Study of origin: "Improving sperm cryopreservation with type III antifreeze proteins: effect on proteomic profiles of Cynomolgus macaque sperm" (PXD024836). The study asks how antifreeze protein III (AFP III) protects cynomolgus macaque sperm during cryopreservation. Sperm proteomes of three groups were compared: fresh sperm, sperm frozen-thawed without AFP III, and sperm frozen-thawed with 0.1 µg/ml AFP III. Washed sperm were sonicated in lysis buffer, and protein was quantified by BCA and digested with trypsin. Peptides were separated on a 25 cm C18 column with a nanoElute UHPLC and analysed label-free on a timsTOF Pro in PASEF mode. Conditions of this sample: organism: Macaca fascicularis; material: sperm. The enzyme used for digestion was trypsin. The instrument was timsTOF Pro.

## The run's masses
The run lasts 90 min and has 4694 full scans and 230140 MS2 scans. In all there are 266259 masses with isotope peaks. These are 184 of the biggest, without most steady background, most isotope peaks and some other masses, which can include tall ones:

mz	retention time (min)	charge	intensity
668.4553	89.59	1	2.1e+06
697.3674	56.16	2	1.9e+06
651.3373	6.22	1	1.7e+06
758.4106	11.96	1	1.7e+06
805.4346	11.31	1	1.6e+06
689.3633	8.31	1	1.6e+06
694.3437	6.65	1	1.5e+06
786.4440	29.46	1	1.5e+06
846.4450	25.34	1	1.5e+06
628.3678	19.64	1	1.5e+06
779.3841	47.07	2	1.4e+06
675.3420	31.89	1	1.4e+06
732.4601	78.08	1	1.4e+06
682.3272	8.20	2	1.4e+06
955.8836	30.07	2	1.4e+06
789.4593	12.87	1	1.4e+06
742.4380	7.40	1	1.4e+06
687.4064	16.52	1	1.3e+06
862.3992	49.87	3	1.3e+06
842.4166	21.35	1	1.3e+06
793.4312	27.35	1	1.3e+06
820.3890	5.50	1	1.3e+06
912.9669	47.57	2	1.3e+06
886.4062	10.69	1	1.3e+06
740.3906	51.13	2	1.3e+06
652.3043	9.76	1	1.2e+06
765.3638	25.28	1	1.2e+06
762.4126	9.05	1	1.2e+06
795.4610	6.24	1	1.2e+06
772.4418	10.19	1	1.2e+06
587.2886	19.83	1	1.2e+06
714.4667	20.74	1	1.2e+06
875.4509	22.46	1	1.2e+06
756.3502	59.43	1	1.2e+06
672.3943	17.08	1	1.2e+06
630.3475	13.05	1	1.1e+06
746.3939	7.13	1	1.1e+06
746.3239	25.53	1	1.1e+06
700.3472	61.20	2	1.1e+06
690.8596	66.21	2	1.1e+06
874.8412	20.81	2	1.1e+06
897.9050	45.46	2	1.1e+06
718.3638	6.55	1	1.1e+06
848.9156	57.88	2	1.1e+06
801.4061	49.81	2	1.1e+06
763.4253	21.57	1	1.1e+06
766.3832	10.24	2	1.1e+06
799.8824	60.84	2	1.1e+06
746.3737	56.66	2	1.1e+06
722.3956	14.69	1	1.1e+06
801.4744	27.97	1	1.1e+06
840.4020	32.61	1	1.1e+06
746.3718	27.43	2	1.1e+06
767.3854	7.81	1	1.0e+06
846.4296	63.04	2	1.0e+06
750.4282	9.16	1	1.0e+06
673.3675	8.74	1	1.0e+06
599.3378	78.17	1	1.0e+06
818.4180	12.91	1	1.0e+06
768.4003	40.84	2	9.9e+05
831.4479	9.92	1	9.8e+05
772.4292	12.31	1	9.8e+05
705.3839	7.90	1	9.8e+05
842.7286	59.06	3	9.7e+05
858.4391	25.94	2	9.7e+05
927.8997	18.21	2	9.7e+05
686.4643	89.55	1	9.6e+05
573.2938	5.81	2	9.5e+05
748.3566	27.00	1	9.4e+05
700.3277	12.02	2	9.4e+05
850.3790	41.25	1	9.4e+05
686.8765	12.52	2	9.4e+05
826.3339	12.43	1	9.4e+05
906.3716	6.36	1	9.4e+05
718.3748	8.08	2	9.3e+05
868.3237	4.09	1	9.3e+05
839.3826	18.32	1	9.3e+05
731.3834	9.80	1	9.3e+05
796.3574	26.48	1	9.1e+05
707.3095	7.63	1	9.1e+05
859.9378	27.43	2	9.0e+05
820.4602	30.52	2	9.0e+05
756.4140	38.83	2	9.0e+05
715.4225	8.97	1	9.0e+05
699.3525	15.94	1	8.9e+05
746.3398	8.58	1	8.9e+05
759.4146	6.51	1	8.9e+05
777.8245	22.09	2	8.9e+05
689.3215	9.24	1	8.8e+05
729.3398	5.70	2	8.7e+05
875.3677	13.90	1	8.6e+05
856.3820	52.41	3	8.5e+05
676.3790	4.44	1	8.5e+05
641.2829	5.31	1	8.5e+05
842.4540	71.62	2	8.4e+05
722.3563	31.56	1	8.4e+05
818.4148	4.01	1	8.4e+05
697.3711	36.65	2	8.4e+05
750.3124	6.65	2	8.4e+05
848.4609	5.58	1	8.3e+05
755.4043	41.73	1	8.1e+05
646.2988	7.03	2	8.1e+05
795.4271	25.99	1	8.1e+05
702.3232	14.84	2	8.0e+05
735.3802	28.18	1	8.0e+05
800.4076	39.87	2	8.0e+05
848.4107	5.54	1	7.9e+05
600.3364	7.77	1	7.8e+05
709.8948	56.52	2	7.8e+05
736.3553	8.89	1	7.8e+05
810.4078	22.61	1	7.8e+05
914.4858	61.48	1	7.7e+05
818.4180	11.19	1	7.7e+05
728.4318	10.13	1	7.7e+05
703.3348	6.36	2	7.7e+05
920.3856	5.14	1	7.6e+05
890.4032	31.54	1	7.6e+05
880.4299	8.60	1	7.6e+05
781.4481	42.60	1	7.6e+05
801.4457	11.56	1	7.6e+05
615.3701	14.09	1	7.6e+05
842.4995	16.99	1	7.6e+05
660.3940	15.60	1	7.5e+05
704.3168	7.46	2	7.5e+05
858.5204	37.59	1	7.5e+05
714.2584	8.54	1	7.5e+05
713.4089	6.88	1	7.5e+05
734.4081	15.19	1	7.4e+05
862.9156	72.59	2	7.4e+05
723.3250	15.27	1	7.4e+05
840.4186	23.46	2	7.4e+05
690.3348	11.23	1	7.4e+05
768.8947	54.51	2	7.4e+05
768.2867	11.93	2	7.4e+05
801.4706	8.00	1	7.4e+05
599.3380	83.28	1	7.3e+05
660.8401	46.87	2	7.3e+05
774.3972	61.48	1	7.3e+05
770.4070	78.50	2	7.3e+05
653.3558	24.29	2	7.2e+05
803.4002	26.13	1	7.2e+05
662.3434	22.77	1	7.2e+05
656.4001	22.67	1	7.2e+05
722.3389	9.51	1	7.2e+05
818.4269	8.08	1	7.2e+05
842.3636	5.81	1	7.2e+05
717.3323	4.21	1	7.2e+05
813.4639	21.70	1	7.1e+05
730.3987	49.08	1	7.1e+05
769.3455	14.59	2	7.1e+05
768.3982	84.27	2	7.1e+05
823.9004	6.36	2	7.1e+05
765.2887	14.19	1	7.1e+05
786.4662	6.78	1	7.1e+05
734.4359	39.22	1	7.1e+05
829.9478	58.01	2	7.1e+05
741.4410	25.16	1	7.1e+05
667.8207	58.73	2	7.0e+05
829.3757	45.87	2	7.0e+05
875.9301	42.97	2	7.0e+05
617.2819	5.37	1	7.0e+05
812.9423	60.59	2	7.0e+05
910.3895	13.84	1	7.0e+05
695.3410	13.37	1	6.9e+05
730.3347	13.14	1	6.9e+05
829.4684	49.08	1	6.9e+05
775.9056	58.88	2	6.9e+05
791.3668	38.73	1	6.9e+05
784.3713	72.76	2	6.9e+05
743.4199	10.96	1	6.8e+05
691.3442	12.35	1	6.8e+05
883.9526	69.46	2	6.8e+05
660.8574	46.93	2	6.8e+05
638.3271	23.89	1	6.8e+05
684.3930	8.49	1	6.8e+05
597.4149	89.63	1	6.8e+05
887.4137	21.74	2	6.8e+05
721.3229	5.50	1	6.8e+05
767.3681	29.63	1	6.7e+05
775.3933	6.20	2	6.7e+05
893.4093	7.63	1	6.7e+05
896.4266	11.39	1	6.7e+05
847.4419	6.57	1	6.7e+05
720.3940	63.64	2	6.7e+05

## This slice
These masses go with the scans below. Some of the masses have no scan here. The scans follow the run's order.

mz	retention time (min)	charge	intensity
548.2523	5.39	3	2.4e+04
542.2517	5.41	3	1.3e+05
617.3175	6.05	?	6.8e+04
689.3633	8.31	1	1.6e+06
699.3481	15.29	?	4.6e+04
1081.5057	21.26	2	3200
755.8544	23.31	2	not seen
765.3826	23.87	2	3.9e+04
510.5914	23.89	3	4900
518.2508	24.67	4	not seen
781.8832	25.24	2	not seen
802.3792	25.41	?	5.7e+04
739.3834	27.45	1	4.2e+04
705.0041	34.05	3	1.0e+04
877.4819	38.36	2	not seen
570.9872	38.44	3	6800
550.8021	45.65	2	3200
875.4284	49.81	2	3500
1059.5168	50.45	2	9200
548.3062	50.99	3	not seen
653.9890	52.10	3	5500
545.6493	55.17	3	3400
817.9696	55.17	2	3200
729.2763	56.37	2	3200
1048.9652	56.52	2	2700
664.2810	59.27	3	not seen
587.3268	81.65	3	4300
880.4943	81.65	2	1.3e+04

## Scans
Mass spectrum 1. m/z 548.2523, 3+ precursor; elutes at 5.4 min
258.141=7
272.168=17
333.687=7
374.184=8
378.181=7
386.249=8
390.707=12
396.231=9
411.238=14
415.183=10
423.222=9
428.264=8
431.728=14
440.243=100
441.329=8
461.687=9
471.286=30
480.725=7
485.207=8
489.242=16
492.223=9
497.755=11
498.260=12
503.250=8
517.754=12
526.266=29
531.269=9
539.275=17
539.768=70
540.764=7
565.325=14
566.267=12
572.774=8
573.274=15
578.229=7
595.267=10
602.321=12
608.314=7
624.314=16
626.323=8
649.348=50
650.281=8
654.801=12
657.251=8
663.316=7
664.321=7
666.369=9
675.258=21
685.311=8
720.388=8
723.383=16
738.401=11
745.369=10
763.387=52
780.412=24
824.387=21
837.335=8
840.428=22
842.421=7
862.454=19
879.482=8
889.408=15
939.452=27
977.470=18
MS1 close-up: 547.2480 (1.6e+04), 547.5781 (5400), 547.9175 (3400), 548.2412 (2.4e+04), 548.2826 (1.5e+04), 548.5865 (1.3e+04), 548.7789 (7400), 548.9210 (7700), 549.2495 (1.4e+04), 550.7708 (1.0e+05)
Top candidate: ESTYQGHHTMPVQK
Confidence: 0.90
Runners-up: n/a
Labelled peaks:
y2-17: 258.14
b8-18(2+): 461.69
y4: 471.29
y8(2+): 489.24
y9(2+): 517.75
y10-18(2+): 572.77
y10-17(2+): 573.27
b10-17(2+): 578.23
y5: 602.32
y11-17(2+): 654.80
y11(2+): 663.32
y7: 840.43

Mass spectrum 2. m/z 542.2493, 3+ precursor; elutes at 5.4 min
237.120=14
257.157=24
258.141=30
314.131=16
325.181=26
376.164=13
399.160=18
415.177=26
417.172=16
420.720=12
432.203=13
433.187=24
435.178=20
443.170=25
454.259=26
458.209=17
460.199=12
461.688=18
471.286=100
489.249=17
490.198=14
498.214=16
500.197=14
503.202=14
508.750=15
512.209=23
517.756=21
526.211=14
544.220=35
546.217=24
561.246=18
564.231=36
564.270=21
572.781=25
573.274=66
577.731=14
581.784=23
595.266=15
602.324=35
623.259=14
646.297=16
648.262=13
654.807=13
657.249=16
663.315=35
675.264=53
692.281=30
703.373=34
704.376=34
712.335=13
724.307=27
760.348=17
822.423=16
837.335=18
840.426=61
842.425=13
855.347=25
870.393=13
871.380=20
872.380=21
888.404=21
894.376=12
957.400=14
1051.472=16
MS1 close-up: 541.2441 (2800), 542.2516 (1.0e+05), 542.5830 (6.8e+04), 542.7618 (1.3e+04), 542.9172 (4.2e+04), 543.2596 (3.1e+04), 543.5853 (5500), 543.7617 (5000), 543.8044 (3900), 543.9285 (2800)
Against scan 1, the neutral mass is about 18.01 Da lighter. Shared peaks include scan 1's y4, y5, y7, y8(2+), y9(2+) and y11(2+).
Top candidate: [Glu->pyro-Glu]-ESTYQGHHTMPVQK
Confidence: 0.65
Runners-up: n/a
Labelled peaks:
y2-18: 257.16
y2-17: 258.14
int. PVQ: 325.18
y7(2+): 420.72
int. GHHT: 433.19
y4-17: 454.26
int. QGHH: 460.20
b8(2+): 461.69
y4: 471.29
y8(2+): 489.25
b9-18(2+): 503.20
y9-18(2+): 508.75
b9(2+): 512.21
y9(2+): 517.76
y10-18(2+): 572.78
y10-17(2+): 573.27
b10(2+): 577.73
y10(2+): 581.78
y5: 602.32
b6: 648.26
y11-17(2+): 654.81
y11(2+): 663.32
y6: 703.37
y7-18: 822.42
y7: 840.43

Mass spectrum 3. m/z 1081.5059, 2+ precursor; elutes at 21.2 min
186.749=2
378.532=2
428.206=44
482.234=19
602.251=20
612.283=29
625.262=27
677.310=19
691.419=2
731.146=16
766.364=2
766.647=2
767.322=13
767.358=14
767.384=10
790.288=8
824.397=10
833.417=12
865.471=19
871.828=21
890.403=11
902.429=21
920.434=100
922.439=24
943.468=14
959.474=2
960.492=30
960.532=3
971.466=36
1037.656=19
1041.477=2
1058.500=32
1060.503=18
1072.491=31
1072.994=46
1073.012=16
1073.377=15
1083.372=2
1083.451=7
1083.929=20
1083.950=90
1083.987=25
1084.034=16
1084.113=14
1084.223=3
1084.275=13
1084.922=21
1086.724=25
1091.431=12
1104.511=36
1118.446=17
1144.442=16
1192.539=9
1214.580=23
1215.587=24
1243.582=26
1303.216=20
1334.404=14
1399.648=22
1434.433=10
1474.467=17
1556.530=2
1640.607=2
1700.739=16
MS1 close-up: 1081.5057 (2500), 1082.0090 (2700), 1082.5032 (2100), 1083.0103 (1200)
Top candidate: RAPNSSPNFSPSPGPGPSPSPQ
Confidence: 0.90
Runners-up: n/a
Labelled peaks:
y4: 428.21
y6: 612.28
y8: 766.36
b16-17(2+): 767.36
b8: 824.40
y10-18: 902.43
y10: 920.43
a9: 943.47
b9: 971.47
b10-17: 1041.48
b10: 1058.50
precursor-18(2+): 1072.49
precursor-18(2+)+i: 1072.99
precursor-17(2+): 1073.01
y12: 1104.51

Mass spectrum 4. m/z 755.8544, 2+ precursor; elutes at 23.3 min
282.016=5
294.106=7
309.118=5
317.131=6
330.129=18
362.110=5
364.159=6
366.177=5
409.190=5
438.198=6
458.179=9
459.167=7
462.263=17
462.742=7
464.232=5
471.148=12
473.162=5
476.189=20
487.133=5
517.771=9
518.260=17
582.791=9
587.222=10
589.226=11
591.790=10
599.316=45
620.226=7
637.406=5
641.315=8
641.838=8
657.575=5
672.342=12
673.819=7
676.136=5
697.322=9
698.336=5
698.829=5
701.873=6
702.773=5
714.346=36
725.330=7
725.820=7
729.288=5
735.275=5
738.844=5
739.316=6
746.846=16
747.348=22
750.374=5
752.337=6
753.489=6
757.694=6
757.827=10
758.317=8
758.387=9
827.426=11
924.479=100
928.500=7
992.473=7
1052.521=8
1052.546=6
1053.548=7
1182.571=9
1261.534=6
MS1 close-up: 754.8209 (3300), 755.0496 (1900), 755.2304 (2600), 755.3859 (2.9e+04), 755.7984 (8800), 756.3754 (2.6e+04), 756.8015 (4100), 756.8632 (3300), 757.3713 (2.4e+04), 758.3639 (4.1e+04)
Top candidate: DDVEQPLDHSSLR
Confidence: 0.99
Runners-up: n/a
Labelled peaks:
b3: 330.13
b4: 459.17
y4: 462.26
y8(2+): 462.74
y9-18(2+): 517.77
y9-17(2+): 518.26
y10-17(2+): 582.79
b5: 587.22
y5: 599.32
y6-17: 697.32
y12(2+): 698.34
y6: 714.35
precursor-18(2+): 746.85
precursor-17(2+): 747.35
y7: 827.43
y8: 924.48
y9: 1052.55
y9+i: 1053.55

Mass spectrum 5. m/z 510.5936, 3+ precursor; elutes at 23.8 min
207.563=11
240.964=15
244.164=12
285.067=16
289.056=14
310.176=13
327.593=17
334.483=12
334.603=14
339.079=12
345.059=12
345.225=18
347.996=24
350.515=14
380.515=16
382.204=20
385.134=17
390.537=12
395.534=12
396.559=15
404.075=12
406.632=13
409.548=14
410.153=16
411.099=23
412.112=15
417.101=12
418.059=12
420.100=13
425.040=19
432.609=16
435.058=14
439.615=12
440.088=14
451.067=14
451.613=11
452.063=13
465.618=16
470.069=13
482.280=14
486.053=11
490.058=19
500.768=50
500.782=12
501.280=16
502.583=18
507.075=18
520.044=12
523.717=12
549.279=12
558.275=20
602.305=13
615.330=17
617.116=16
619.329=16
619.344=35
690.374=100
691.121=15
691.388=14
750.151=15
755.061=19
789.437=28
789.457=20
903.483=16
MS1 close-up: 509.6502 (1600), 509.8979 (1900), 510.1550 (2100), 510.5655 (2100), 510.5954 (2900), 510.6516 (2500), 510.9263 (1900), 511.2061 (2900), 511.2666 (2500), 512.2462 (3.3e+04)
Top candidate: DSVLDPNVAHHLGR
Confidence: 0.99
Runners-up: n/a
Labelled peaks:
y5(2+): 310.18
y3: 345.23
y4: 482.28
y9(2+): 500.78
y10-18(2+): 549.28
y5-17: 602.31
y5: 619.34
y6: 690.37
y7: 789.46
y8: 903.48

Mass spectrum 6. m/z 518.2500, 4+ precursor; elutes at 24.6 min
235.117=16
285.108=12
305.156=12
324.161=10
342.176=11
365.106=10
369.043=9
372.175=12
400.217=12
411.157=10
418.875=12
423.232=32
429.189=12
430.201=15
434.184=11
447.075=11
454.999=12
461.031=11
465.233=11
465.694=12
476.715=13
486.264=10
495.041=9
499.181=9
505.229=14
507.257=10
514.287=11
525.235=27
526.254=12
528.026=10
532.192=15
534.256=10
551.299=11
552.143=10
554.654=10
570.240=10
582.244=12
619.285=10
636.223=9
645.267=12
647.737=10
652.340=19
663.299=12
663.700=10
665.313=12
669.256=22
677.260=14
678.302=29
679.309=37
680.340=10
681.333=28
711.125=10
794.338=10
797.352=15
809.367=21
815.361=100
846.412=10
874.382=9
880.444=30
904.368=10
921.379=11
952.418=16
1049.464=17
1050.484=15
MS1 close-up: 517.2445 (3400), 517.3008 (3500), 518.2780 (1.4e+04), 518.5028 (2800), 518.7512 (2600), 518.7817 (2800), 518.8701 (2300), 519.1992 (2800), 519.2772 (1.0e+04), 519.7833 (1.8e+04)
Top candidate: KFFQEEVIPHHSEWEK
Confidence: 0.99
Runners-up: n/a
Labelled peaks:
int. PHH: 372.18
b3: 423.23
y7(2+): 476.72
y8(2+): 525.24
b4-17: 534.26
b4: 551.30
a5: 652.34
b5-17: 663.30
y5: 678.30
b5: 680.34
y6-18: 797.35
b6: 809.37
y6: 815.36
y7: 952.42
y8: 1049.46

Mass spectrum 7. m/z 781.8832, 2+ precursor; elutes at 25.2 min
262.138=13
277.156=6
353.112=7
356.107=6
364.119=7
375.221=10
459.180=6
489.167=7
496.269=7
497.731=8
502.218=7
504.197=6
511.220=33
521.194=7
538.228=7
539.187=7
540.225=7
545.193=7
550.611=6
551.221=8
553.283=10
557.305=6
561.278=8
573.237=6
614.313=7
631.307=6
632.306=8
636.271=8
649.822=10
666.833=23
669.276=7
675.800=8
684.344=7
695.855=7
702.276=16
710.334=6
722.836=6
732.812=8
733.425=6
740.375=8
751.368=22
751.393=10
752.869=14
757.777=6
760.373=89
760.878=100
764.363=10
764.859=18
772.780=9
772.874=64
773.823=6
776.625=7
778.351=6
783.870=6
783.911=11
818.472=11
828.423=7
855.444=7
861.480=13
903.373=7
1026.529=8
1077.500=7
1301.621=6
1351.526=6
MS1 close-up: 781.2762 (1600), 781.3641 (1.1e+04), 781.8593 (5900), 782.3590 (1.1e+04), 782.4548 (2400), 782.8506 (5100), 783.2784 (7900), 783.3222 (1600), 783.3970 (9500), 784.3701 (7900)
Top candidate: ETGNHYAMK[Carbamyl]ILDK
Confidence: 0.35
Runners-up: n/a
Labelled peaks:
y2: 262.14
y3: 375.22
b9(2+): 538.23
y11(2+): 666.83
b6: 702.28
precursor-18(2+): 772.87
y7: 861.48
b11: 1301.62

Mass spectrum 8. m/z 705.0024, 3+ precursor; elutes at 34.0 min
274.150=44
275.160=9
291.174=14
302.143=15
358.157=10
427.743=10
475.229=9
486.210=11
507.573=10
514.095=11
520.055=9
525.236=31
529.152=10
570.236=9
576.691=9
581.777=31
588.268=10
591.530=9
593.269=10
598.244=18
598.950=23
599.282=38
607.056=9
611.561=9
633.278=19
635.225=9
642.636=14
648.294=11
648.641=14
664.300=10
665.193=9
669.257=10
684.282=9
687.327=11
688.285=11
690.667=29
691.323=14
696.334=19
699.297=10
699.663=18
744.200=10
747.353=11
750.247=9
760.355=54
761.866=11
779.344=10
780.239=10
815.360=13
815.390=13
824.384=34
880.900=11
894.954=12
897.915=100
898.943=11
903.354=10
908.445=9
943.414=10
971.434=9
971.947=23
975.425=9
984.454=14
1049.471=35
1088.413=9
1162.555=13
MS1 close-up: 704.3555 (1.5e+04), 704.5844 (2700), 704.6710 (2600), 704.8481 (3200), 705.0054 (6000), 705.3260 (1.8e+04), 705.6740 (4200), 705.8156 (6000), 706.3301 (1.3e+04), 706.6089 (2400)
Top candidate: K[Carbamyl]FFQEEVIPHHSEWEK
Confidence: 0.40
Runners-up: n/a
Labelled peaks:
a2: 291.17
b2-17: 302.14
int. EEV: 358.16
y8(2+): 525.24
y9(2+): 581.78
y14(3+): 598.95
y14(3+)+i: 599.28
y11-17(2+): 687.33
y12(2+): 760.36
b12(2+): 761.87
y6: 815.36
y13(2+): 824.38
y14(2+): 897.92
b15-17(2+): 975.43
y8: 1049.47
y9: 1162.56

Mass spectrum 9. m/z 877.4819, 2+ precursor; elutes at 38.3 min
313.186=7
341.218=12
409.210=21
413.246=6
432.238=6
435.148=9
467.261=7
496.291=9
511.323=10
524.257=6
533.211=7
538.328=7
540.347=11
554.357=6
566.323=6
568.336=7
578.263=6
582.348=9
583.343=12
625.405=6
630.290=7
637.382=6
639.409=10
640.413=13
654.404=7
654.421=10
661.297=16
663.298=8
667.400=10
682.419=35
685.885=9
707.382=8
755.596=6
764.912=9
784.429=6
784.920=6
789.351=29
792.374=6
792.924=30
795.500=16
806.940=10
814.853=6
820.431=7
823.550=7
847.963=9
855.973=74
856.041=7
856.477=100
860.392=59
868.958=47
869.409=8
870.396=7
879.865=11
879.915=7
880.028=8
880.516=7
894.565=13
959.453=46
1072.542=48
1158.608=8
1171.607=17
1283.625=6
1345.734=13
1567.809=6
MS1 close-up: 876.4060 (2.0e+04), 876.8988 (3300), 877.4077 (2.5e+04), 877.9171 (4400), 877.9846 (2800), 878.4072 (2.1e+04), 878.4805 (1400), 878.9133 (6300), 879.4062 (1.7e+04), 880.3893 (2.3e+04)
Top candidate: unknown

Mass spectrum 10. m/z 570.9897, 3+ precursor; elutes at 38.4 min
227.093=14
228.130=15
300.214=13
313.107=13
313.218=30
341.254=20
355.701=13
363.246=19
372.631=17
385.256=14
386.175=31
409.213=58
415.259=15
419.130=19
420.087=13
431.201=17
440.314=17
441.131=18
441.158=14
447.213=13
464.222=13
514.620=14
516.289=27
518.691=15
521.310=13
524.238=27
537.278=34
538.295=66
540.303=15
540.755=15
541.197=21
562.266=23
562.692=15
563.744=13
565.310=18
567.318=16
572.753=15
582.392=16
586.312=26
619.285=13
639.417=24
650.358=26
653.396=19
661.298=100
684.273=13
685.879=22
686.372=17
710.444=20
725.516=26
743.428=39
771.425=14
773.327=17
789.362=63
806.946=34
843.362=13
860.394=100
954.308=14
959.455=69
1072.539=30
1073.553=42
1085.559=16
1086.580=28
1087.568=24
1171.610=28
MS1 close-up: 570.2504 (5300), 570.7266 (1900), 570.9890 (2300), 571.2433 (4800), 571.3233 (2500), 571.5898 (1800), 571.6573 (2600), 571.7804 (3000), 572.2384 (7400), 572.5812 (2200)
Top candidate: VAGIAKVLVAQHDAYR
Confidence: 0.99
Runners-up: n/a
Labelled peaks:
b3: 228.13
int. IAK: 313.22
int. KVL: 341.25
y6-18(2+): 386.18
y3: 409.21
y4: 524.24
precursor-17(3+): 565.31
y10(2+): 586.31
b7: 639.42
y11(2+): 650.36
y5: 661.30
y12(2+): 685.88
y6: 789.36
y7-17: 843.36
y7: 860.39
y8: 959.46
y9: 1072.54
y10: 1171.61

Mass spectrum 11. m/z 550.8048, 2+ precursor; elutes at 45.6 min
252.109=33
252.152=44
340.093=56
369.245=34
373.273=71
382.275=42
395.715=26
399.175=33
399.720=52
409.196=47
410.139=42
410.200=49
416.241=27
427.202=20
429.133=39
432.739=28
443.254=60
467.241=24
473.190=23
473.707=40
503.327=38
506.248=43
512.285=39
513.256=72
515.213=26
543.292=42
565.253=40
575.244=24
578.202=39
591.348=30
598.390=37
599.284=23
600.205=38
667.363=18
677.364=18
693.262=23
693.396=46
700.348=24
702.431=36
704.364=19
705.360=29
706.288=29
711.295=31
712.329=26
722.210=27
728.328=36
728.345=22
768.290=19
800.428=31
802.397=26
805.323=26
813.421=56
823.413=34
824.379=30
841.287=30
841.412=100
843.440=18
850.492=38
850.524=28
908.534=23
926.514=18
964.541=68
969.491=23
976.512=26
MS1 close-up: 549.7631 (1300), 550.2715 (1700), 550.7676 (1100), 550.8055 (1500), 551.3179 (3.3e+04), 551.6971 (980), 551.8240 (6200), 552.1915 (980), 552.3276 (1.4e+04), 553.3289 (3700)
Top candidate: HNFLSELLK
Confidence: 0.60
Runners-up: n/a
Labelled peaks:
b2: 252.11
y3: 373.27
b3: 399.18
y7-18(2+): 416.24
b5: 599.28
y6: 702.43
b6-17: 711.30
b6: 728.33
a7: 813.42
b7-18: 823.41
b7-17: 824.38
b7: 841.41

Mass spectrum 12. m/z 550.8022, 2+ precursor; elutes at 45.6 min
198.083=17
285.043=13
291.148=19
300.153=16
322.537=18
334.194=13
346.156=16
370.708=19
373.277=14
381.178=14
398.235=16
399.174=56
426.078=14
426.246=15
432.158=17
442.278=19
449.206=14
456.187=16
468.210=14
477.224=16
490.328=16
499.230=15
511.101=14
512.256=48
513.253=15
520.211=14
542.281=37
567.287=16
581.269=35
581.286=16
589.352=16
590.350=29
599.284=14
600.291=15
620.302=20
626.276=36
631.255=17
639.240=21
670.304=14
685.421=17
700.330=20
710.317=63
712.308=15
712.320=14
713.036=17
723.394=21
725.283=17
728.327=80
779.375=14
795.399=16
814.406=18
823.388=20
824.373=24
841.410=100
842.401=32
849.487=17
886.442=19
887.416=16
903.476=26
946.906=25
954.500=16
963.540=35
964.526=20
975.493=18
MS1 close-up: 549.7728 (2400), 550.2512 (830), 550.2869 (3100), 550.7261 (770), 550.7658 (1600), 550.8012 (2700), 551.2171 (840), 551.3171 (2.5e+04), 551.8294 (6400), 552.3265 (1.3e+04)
Top candidate: HNFLSELLK
Confidence: 0.99
Runners-up: n/a
Labelled peaks:
y3: 373.28
b3: 399.17
b4: 512.26
y5: 589.35
b5: 599.28
a6: 700.33
b6-18: 710.32
b6: 728.33
b7: 841.41
b8: 954.50
y8: 963.54

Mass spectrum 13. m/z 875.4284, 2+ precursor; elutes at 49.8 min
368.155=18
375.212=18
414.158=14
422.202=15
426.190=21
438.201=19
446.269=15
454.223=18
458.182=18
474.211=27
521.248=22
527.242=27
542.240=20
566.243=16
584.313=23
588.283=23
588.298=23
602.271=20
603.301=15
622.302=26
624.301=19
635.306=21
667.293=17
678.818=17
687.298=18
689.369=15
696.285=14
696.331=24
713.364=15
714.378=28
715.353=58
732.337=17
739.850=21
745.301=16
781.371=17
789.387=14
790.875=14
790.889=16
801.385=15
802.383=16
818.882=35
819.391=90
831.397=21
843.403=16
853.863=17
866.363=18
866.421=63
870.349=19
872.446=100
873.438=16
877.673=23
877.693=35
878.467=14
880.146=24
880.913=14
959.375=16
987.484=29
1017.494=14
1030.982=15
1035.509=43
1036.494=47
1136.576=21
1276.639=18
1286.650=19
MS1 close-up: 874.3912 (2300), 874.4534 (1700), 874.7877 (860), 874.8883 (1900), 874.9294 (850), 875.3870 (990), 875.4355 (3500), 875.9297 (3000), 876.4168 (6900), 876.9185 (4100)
Top candidate: IGTSDAAVYHLTTDGTK
Confidence: 0.99
Runners-up: n/a
Labelled peaks:
b5: 474.21
y5: 521.25
b6-18: 527.24
y11(2+): 603.30
y6: 622.30
y13(2+): 696.33
b8: 715.35
y14(2+): 739.85
y15-18(2+): 781.37
b16(2+): 802.38
y16(2+): 818.88
precursor-18(2+): 866.42
y8: 872.45
y9-18: 1017.49
y9: 1035.51
y12: 1276.64

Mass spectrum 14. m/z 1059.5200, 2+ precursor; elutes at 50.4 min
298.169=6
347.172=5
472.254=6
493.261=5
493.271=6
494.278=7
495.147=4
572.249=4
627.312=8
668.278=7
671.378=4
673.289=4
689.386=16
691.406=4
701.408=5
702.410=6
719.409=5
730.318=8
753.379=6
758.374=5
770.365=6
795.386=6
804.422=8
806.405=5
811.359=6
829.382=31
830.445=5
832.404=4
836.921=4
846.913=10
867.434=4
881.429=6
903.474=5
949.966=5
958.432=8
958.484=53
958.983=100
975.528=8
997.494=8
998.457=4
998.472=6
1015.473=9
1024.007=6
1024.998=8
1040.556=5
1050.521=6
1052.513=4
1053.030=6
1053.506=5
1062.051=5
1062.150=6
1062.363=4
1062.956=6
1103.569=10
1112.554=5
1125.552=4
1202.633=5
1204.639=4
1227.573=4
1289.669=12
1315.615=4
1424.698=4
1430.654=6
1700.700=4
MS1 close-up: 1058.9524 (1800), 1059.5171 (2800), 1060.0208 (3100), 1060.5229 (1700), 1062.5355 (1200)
Top candidate: none found

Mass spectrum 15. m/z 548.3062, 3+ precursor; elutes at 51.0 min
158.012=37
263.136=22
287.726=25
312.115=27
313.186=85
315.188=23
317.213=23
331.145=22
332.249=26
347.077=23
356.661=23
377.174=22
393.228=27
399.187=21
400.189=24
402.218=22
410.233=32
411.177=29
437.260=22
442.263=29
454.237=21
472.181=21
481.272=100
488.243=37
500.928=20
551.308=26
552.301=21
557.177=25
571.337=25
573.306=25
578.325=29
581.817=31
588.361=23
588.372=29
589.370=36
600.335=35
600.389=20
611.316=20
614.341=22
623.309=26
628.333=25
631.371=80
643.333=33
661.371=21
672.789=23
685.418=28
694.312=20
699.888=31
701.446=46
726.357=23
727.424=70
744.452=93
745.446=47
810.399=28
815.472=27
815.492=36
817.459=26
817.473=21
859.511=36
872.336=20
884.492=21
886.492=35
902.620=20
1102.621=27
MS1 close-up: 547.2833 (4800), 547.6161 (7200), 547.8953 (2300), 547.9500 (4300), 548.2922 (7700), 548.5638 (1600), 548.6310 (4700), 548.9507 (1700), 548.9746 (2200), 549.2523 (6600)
Top candidate: LAQPAPYSAIK[Carbamyl]EAIK
Confidence: 0.80
Runners-up: LAQPAPYSAIKEAIK[Carbamyl] 0.10
The doubt is over which residue is modified.
Labelled peaks for the first candidate:
b3: 313.19
b4: 410.23
y4-18: 442.26
b5: 481.27
y10-17(2+): 573.31
b6: 578.33
y10(2+): 581.82
y5-17: 614.34
y5: 631.37
y6-17: 727.42
y6: 744.45
b8-18: 810.40
y7: 815.49

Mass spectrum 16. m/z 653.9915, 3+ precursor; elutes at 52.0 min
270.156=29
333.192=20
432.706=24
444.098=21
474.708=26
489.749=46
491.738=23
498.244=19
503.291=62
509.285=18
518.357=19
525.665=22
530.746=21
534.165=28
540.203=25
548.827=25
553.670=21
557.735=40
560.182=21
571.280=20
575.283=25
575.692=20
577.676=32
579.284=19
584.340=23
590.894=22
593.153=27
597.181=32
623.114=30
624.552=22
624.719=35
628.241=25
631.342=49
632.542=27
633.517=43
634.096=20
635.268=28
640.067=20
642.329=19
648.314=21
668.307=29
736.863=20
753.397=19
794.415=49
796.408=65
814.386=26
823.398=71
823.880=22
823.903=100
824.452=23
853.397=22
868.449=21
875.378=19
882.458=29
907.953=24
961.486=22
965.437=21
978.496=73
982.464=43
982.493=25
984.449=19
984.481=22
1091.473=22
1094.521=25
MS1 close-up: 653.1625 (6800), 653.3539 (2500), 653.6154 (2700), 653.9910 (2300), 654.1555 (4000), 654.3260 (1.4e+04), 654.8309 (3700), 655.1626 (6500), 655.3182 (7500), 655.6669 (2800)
Top candidate: WKPPMIDNPSYQGIWK
Confidence: 0.99
Runners-up: n/a
Labelled peaks:
y2: 333.19
y7-17(2+): 432.71
y8(2+): 489.75
b8(2+): 491.74
y4: 503.29
b4: 509.29
b10-17(2+): 575.28
y5: 631.34
precursor-17(3+): 648.31
b6: 753.40
y6: 794.42
b14(2+): 814.39
y14(2+): 823.40
y14(2+)+i: 823.90
b7: 868.45
y8-17: 961.49
b8-17: 965.44
y8: 978.50
b8: 982.49

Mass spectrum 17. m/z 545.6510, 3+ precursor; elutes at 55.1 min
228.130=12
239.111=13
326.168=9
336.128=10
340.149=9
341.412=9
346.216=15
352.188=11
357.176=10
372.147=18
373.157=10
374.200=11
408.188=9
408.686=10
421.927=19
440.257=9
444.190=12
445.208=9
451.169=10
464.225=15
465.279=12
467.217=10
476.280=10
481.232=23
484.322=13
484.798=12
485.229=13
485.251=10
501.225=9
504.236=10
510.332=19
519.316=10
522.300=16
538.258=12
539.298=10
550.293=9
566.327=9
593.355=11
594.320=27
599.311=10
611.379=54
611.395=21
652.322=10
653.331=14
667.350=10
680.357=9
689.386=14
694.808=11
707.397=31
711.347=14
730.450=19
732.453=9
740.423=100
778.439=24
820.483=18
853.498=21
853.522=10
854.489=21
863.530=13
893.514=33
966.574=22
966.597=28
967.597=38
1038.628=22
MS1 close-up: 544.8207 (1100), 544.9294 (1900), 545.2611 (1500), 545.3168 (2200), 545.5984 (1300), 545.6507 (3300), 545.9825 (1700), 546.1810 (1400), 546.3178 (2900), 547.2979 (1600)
Top candidate: INEQLALLETHLLK
Confidence: 0.99
Runners-up: n/a
Labelled peaks:
b2: 228.13
b3-17: 340.15
b3: 357.18
int. NEQ: 372.15
int. THLL: 465.28
b4-18: 467.22
int. LETH: 481.23
b4: 485.23
y4: 510.33
y9(2+): 519.32
y5: 611.40
b6-17: 652.32
y6: 740.42
y7: 853.52
y8: 966.60

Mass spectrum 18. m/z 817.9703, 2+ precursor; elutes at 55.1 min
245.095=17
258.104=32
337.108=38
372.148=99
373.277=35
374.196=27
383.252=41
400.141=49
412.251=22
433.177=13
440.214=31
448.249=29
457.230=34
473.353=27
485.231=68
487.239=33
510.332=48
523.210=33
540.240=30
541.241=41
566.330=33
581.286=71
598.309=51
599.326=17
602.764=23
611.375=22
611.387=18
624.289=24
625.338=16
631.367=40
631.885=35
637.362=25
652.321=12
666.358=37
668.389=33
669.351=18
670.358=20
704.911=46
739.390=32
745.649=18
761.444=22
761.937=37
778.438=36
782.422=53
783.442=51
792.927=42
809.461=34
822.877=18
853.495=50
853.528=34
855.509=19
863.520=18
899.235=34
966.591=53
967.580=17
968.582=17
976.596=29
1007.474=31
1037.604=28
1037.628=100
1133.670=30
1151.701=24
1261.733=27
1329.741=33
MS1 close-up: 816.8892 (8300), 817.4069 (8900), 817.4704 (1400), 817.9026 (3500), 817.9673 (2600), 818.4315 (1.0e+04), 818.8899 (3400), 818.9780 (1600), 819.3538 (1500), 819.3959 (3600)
The same neutral mass as scan 17, at another charge and at about the same time. Shared peaks include that scan's b4, y4, y5, y7 and y8.
Top candidate: INEQLALLETHLLK
Confidence: 0.99
Runners-up: n/a
Labelled peaks:
int. NEQ: 372.15
y3: 373.28
b4: 485.23
y4: 510.33
b5-17: 581.29
b5: 598.31
y5: 611.39
y11-17(2+): 631.37
b6-17: 652.32
b6: 669.35
y13(2+): 761.44
b7: 782.42
precursor-17(2+): 809.46
y7: 853.53
y8: 966.59
y9: 1037.63
y10-17: 1133.67
y11-17: 1261.73

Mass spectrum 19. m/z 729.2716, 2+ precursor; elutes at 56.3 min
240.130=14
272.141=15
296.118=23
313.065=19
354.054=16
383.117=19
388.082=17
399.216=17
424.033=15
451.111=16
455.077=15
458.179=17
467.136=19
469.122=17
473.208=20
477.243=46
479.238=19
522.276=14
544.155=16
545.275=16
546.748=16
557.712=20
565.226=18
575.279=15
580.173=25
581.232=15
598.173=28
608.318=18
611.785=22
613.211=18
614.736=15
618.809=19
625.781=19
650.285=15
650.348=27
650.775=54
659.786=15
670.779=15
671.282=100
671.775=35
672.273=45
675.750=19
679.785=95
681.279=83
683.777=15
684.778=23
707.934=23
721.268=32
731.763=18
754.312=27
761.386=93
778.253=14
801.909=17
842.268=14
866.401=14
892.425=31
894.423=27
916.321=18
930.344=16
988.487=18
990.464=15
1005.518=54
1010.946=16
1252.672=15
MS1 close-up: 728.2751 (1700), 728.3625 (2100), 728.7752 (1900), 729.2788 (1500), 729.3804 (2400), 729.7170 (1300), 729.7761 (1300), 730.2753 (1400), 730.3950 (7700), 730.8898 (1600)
Top candidate: no confident match

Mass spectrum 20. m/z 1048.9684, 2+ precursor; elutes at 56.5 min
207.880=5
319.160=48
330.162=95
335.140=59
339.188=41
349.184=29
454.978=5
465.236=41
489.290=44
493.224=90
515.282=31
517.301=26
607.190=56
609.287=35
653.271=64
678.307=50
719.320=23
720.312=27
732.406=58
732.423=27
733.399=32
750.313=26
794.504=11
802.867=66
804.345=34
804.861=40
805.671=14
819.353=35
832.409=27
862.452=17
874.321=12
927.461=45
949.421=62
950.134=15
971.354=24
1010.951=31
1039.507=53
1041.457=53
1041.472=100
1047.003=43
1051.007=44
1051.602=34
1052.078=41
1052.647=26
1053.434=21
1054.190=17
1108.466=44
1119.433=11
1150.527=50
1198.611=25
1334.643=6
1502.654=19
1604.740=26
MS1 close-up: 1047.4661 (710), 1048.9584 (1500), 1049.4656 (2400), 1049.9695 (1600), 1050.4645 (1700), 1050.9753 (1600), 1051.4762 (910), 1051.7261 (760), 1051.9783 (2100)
Top candidate: SIEYPELDC[Carbamidomethyl]EEGWTQLK
Confidence: 0.80
Runners-up: n/a
Labelled peaks:
b3: 330.16
a4: 465.24
b4: 493.22
b6: 719.32
y6: 732.41
y13(2+): 802.87
b7: 832.41
y9: 1150.53
y13: 1604.74

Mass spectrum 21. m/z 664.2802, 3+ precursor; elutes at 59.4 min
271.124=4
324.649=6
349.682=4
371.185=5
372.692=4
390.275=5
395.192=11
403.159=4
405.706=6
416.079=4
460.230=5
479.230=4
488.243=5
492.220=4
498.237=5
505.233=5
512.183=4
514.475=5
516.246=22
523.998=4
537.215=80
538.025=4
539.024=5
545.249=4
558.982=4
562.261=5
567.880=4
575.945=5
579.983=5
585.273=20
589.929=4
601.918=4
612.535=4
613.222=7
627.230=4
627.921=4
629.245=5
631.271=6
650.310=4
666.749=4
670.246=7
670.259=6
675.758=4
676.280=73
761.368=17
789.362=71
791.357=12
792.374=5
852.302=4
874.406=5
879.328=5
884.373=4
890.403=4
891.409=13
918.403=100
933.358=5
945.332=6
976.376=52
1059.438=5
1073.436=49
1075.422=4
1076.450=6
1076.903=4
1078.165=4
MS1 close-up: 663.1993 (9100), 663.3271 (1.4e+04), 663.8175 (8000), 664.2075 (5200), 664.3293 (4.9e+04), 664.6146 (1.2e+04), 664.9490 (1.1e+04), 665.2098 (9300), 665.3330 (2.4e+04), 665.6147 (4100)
Top candidate: no peptide assigned

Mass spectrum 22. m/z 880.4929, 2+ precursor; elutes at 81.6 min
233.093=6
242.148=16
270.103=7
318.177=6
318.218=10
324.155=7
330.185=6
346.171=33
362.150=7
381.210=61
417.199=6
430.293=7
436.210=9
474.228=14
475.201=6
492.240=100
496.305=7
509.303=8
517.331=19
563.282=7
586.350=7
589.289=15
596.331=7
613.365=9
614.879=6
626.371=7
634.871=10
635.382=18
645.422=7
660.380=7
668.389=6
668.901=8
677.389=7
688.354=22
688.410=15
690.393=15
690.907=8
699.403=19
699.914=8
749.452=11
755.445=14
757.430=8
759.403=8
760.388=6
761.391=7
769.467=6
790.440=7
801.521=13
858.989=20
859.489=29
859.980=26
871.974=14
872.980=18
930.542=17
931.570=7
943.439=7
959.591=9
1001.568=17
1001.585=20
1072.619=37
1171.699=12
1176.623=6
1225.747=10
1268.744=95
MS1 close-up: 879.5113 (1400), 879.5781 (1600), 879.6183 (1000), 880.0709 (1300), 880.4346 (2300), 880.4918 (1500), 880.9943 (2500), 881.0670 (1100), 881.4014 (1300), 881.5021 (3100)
Top candidate: unassigned

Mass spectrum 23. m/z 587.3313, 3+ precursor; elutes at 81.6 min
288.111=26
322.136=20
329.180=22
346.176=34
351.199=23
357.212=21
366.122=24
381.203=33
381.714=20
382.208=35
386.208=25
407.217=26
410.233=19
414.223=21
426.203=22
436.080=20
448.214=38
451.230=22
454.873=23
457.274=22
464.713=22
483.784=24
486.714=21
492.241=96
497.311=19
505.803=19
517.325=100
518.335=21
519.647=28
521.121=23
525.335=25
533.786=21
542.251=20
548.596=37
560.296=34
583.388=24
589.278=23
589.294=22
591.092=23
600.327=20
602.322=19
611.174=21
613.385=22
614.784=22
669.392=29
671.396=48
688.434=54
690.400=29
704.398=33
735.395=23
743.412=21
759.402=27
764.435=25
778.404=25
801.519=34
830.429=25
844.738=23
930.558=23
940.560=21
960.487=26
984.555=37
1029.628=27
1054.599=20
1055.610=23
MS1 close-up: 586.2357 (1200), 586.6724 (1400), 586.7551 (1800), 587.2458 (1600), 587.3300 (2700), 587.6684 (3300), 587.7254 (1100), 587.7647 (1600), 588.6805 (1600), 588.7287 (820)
Top candidate: YSLQPVAAELK[Carbamyl]SLLGK
Confidence: 0.40
Runners-up: n/a
Labelled peaks:
int. SLQ: 329.18
b3-18: 346.18
y8-17(2+): 457.27
b4: 492.24
y5: 517.33
b5: 589.29
y6-17: 671.40
y6: 688.43
y13-17(2+): 690.40
b7: 759.40
y7: 801.52
b8: 830.43
y8: 930.56
y9-17: 984.56
y10-18: 1054.60
y10-17: 1055.61

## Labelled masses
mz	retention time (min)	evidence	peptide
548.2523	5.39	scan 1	ESTYQGHHTMPVQK
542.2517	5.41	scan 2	[Glu->pyro-Glu]-ESTYQGHHTMPVQK (uncertain)
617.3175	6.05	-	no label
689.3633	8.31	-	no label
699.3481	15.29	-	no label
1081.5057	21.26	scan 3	RAPNSSPNFSPSPGPGPSPSPQ
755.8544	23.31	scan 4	DDVEQPLDHSSLR
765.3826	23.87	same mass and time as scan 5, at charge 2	DSVLDPNVAHHLGR
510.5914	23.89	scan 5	DSVLDPNVAHHLGR
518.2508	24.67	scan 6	KFFQEEVIPHHSEWEK
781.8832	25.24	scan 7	ETGNHYAMK[Carbamyl]ILDK (only a guess)
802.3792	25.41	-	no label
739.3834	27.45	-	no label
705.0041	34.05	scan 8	K[Carbamyl]FFQEEVIPHHSEWEK (only a guess)
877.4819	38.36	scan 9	no label
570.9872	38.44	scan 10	VAGIAKVLVAQHDAYR
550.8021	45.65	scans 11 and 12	HNFLSELLK
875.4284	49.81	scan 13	IGTSDAAVYHLTTDGTK
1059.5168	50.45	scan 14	no label
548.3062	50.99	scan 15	LAQPAPYSAIK[Carbamyl]EAIK (site uncertain)
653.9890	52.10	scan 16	WKPPMIDNPSYQGIWK
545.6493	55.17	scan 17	INEQLALLETHLLK
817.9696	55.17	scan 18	INEQLALLETHLLK
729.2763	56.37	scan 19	no label
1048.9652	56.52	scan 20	SIEYPELDC[Carbamidomethyl]EEGWTQLK (uncertain)
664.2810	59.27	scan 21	no label
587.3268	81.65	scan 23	YSLQPVAAELK[Carbamyl]SLLGK (only a guess)
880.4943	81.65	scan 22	no label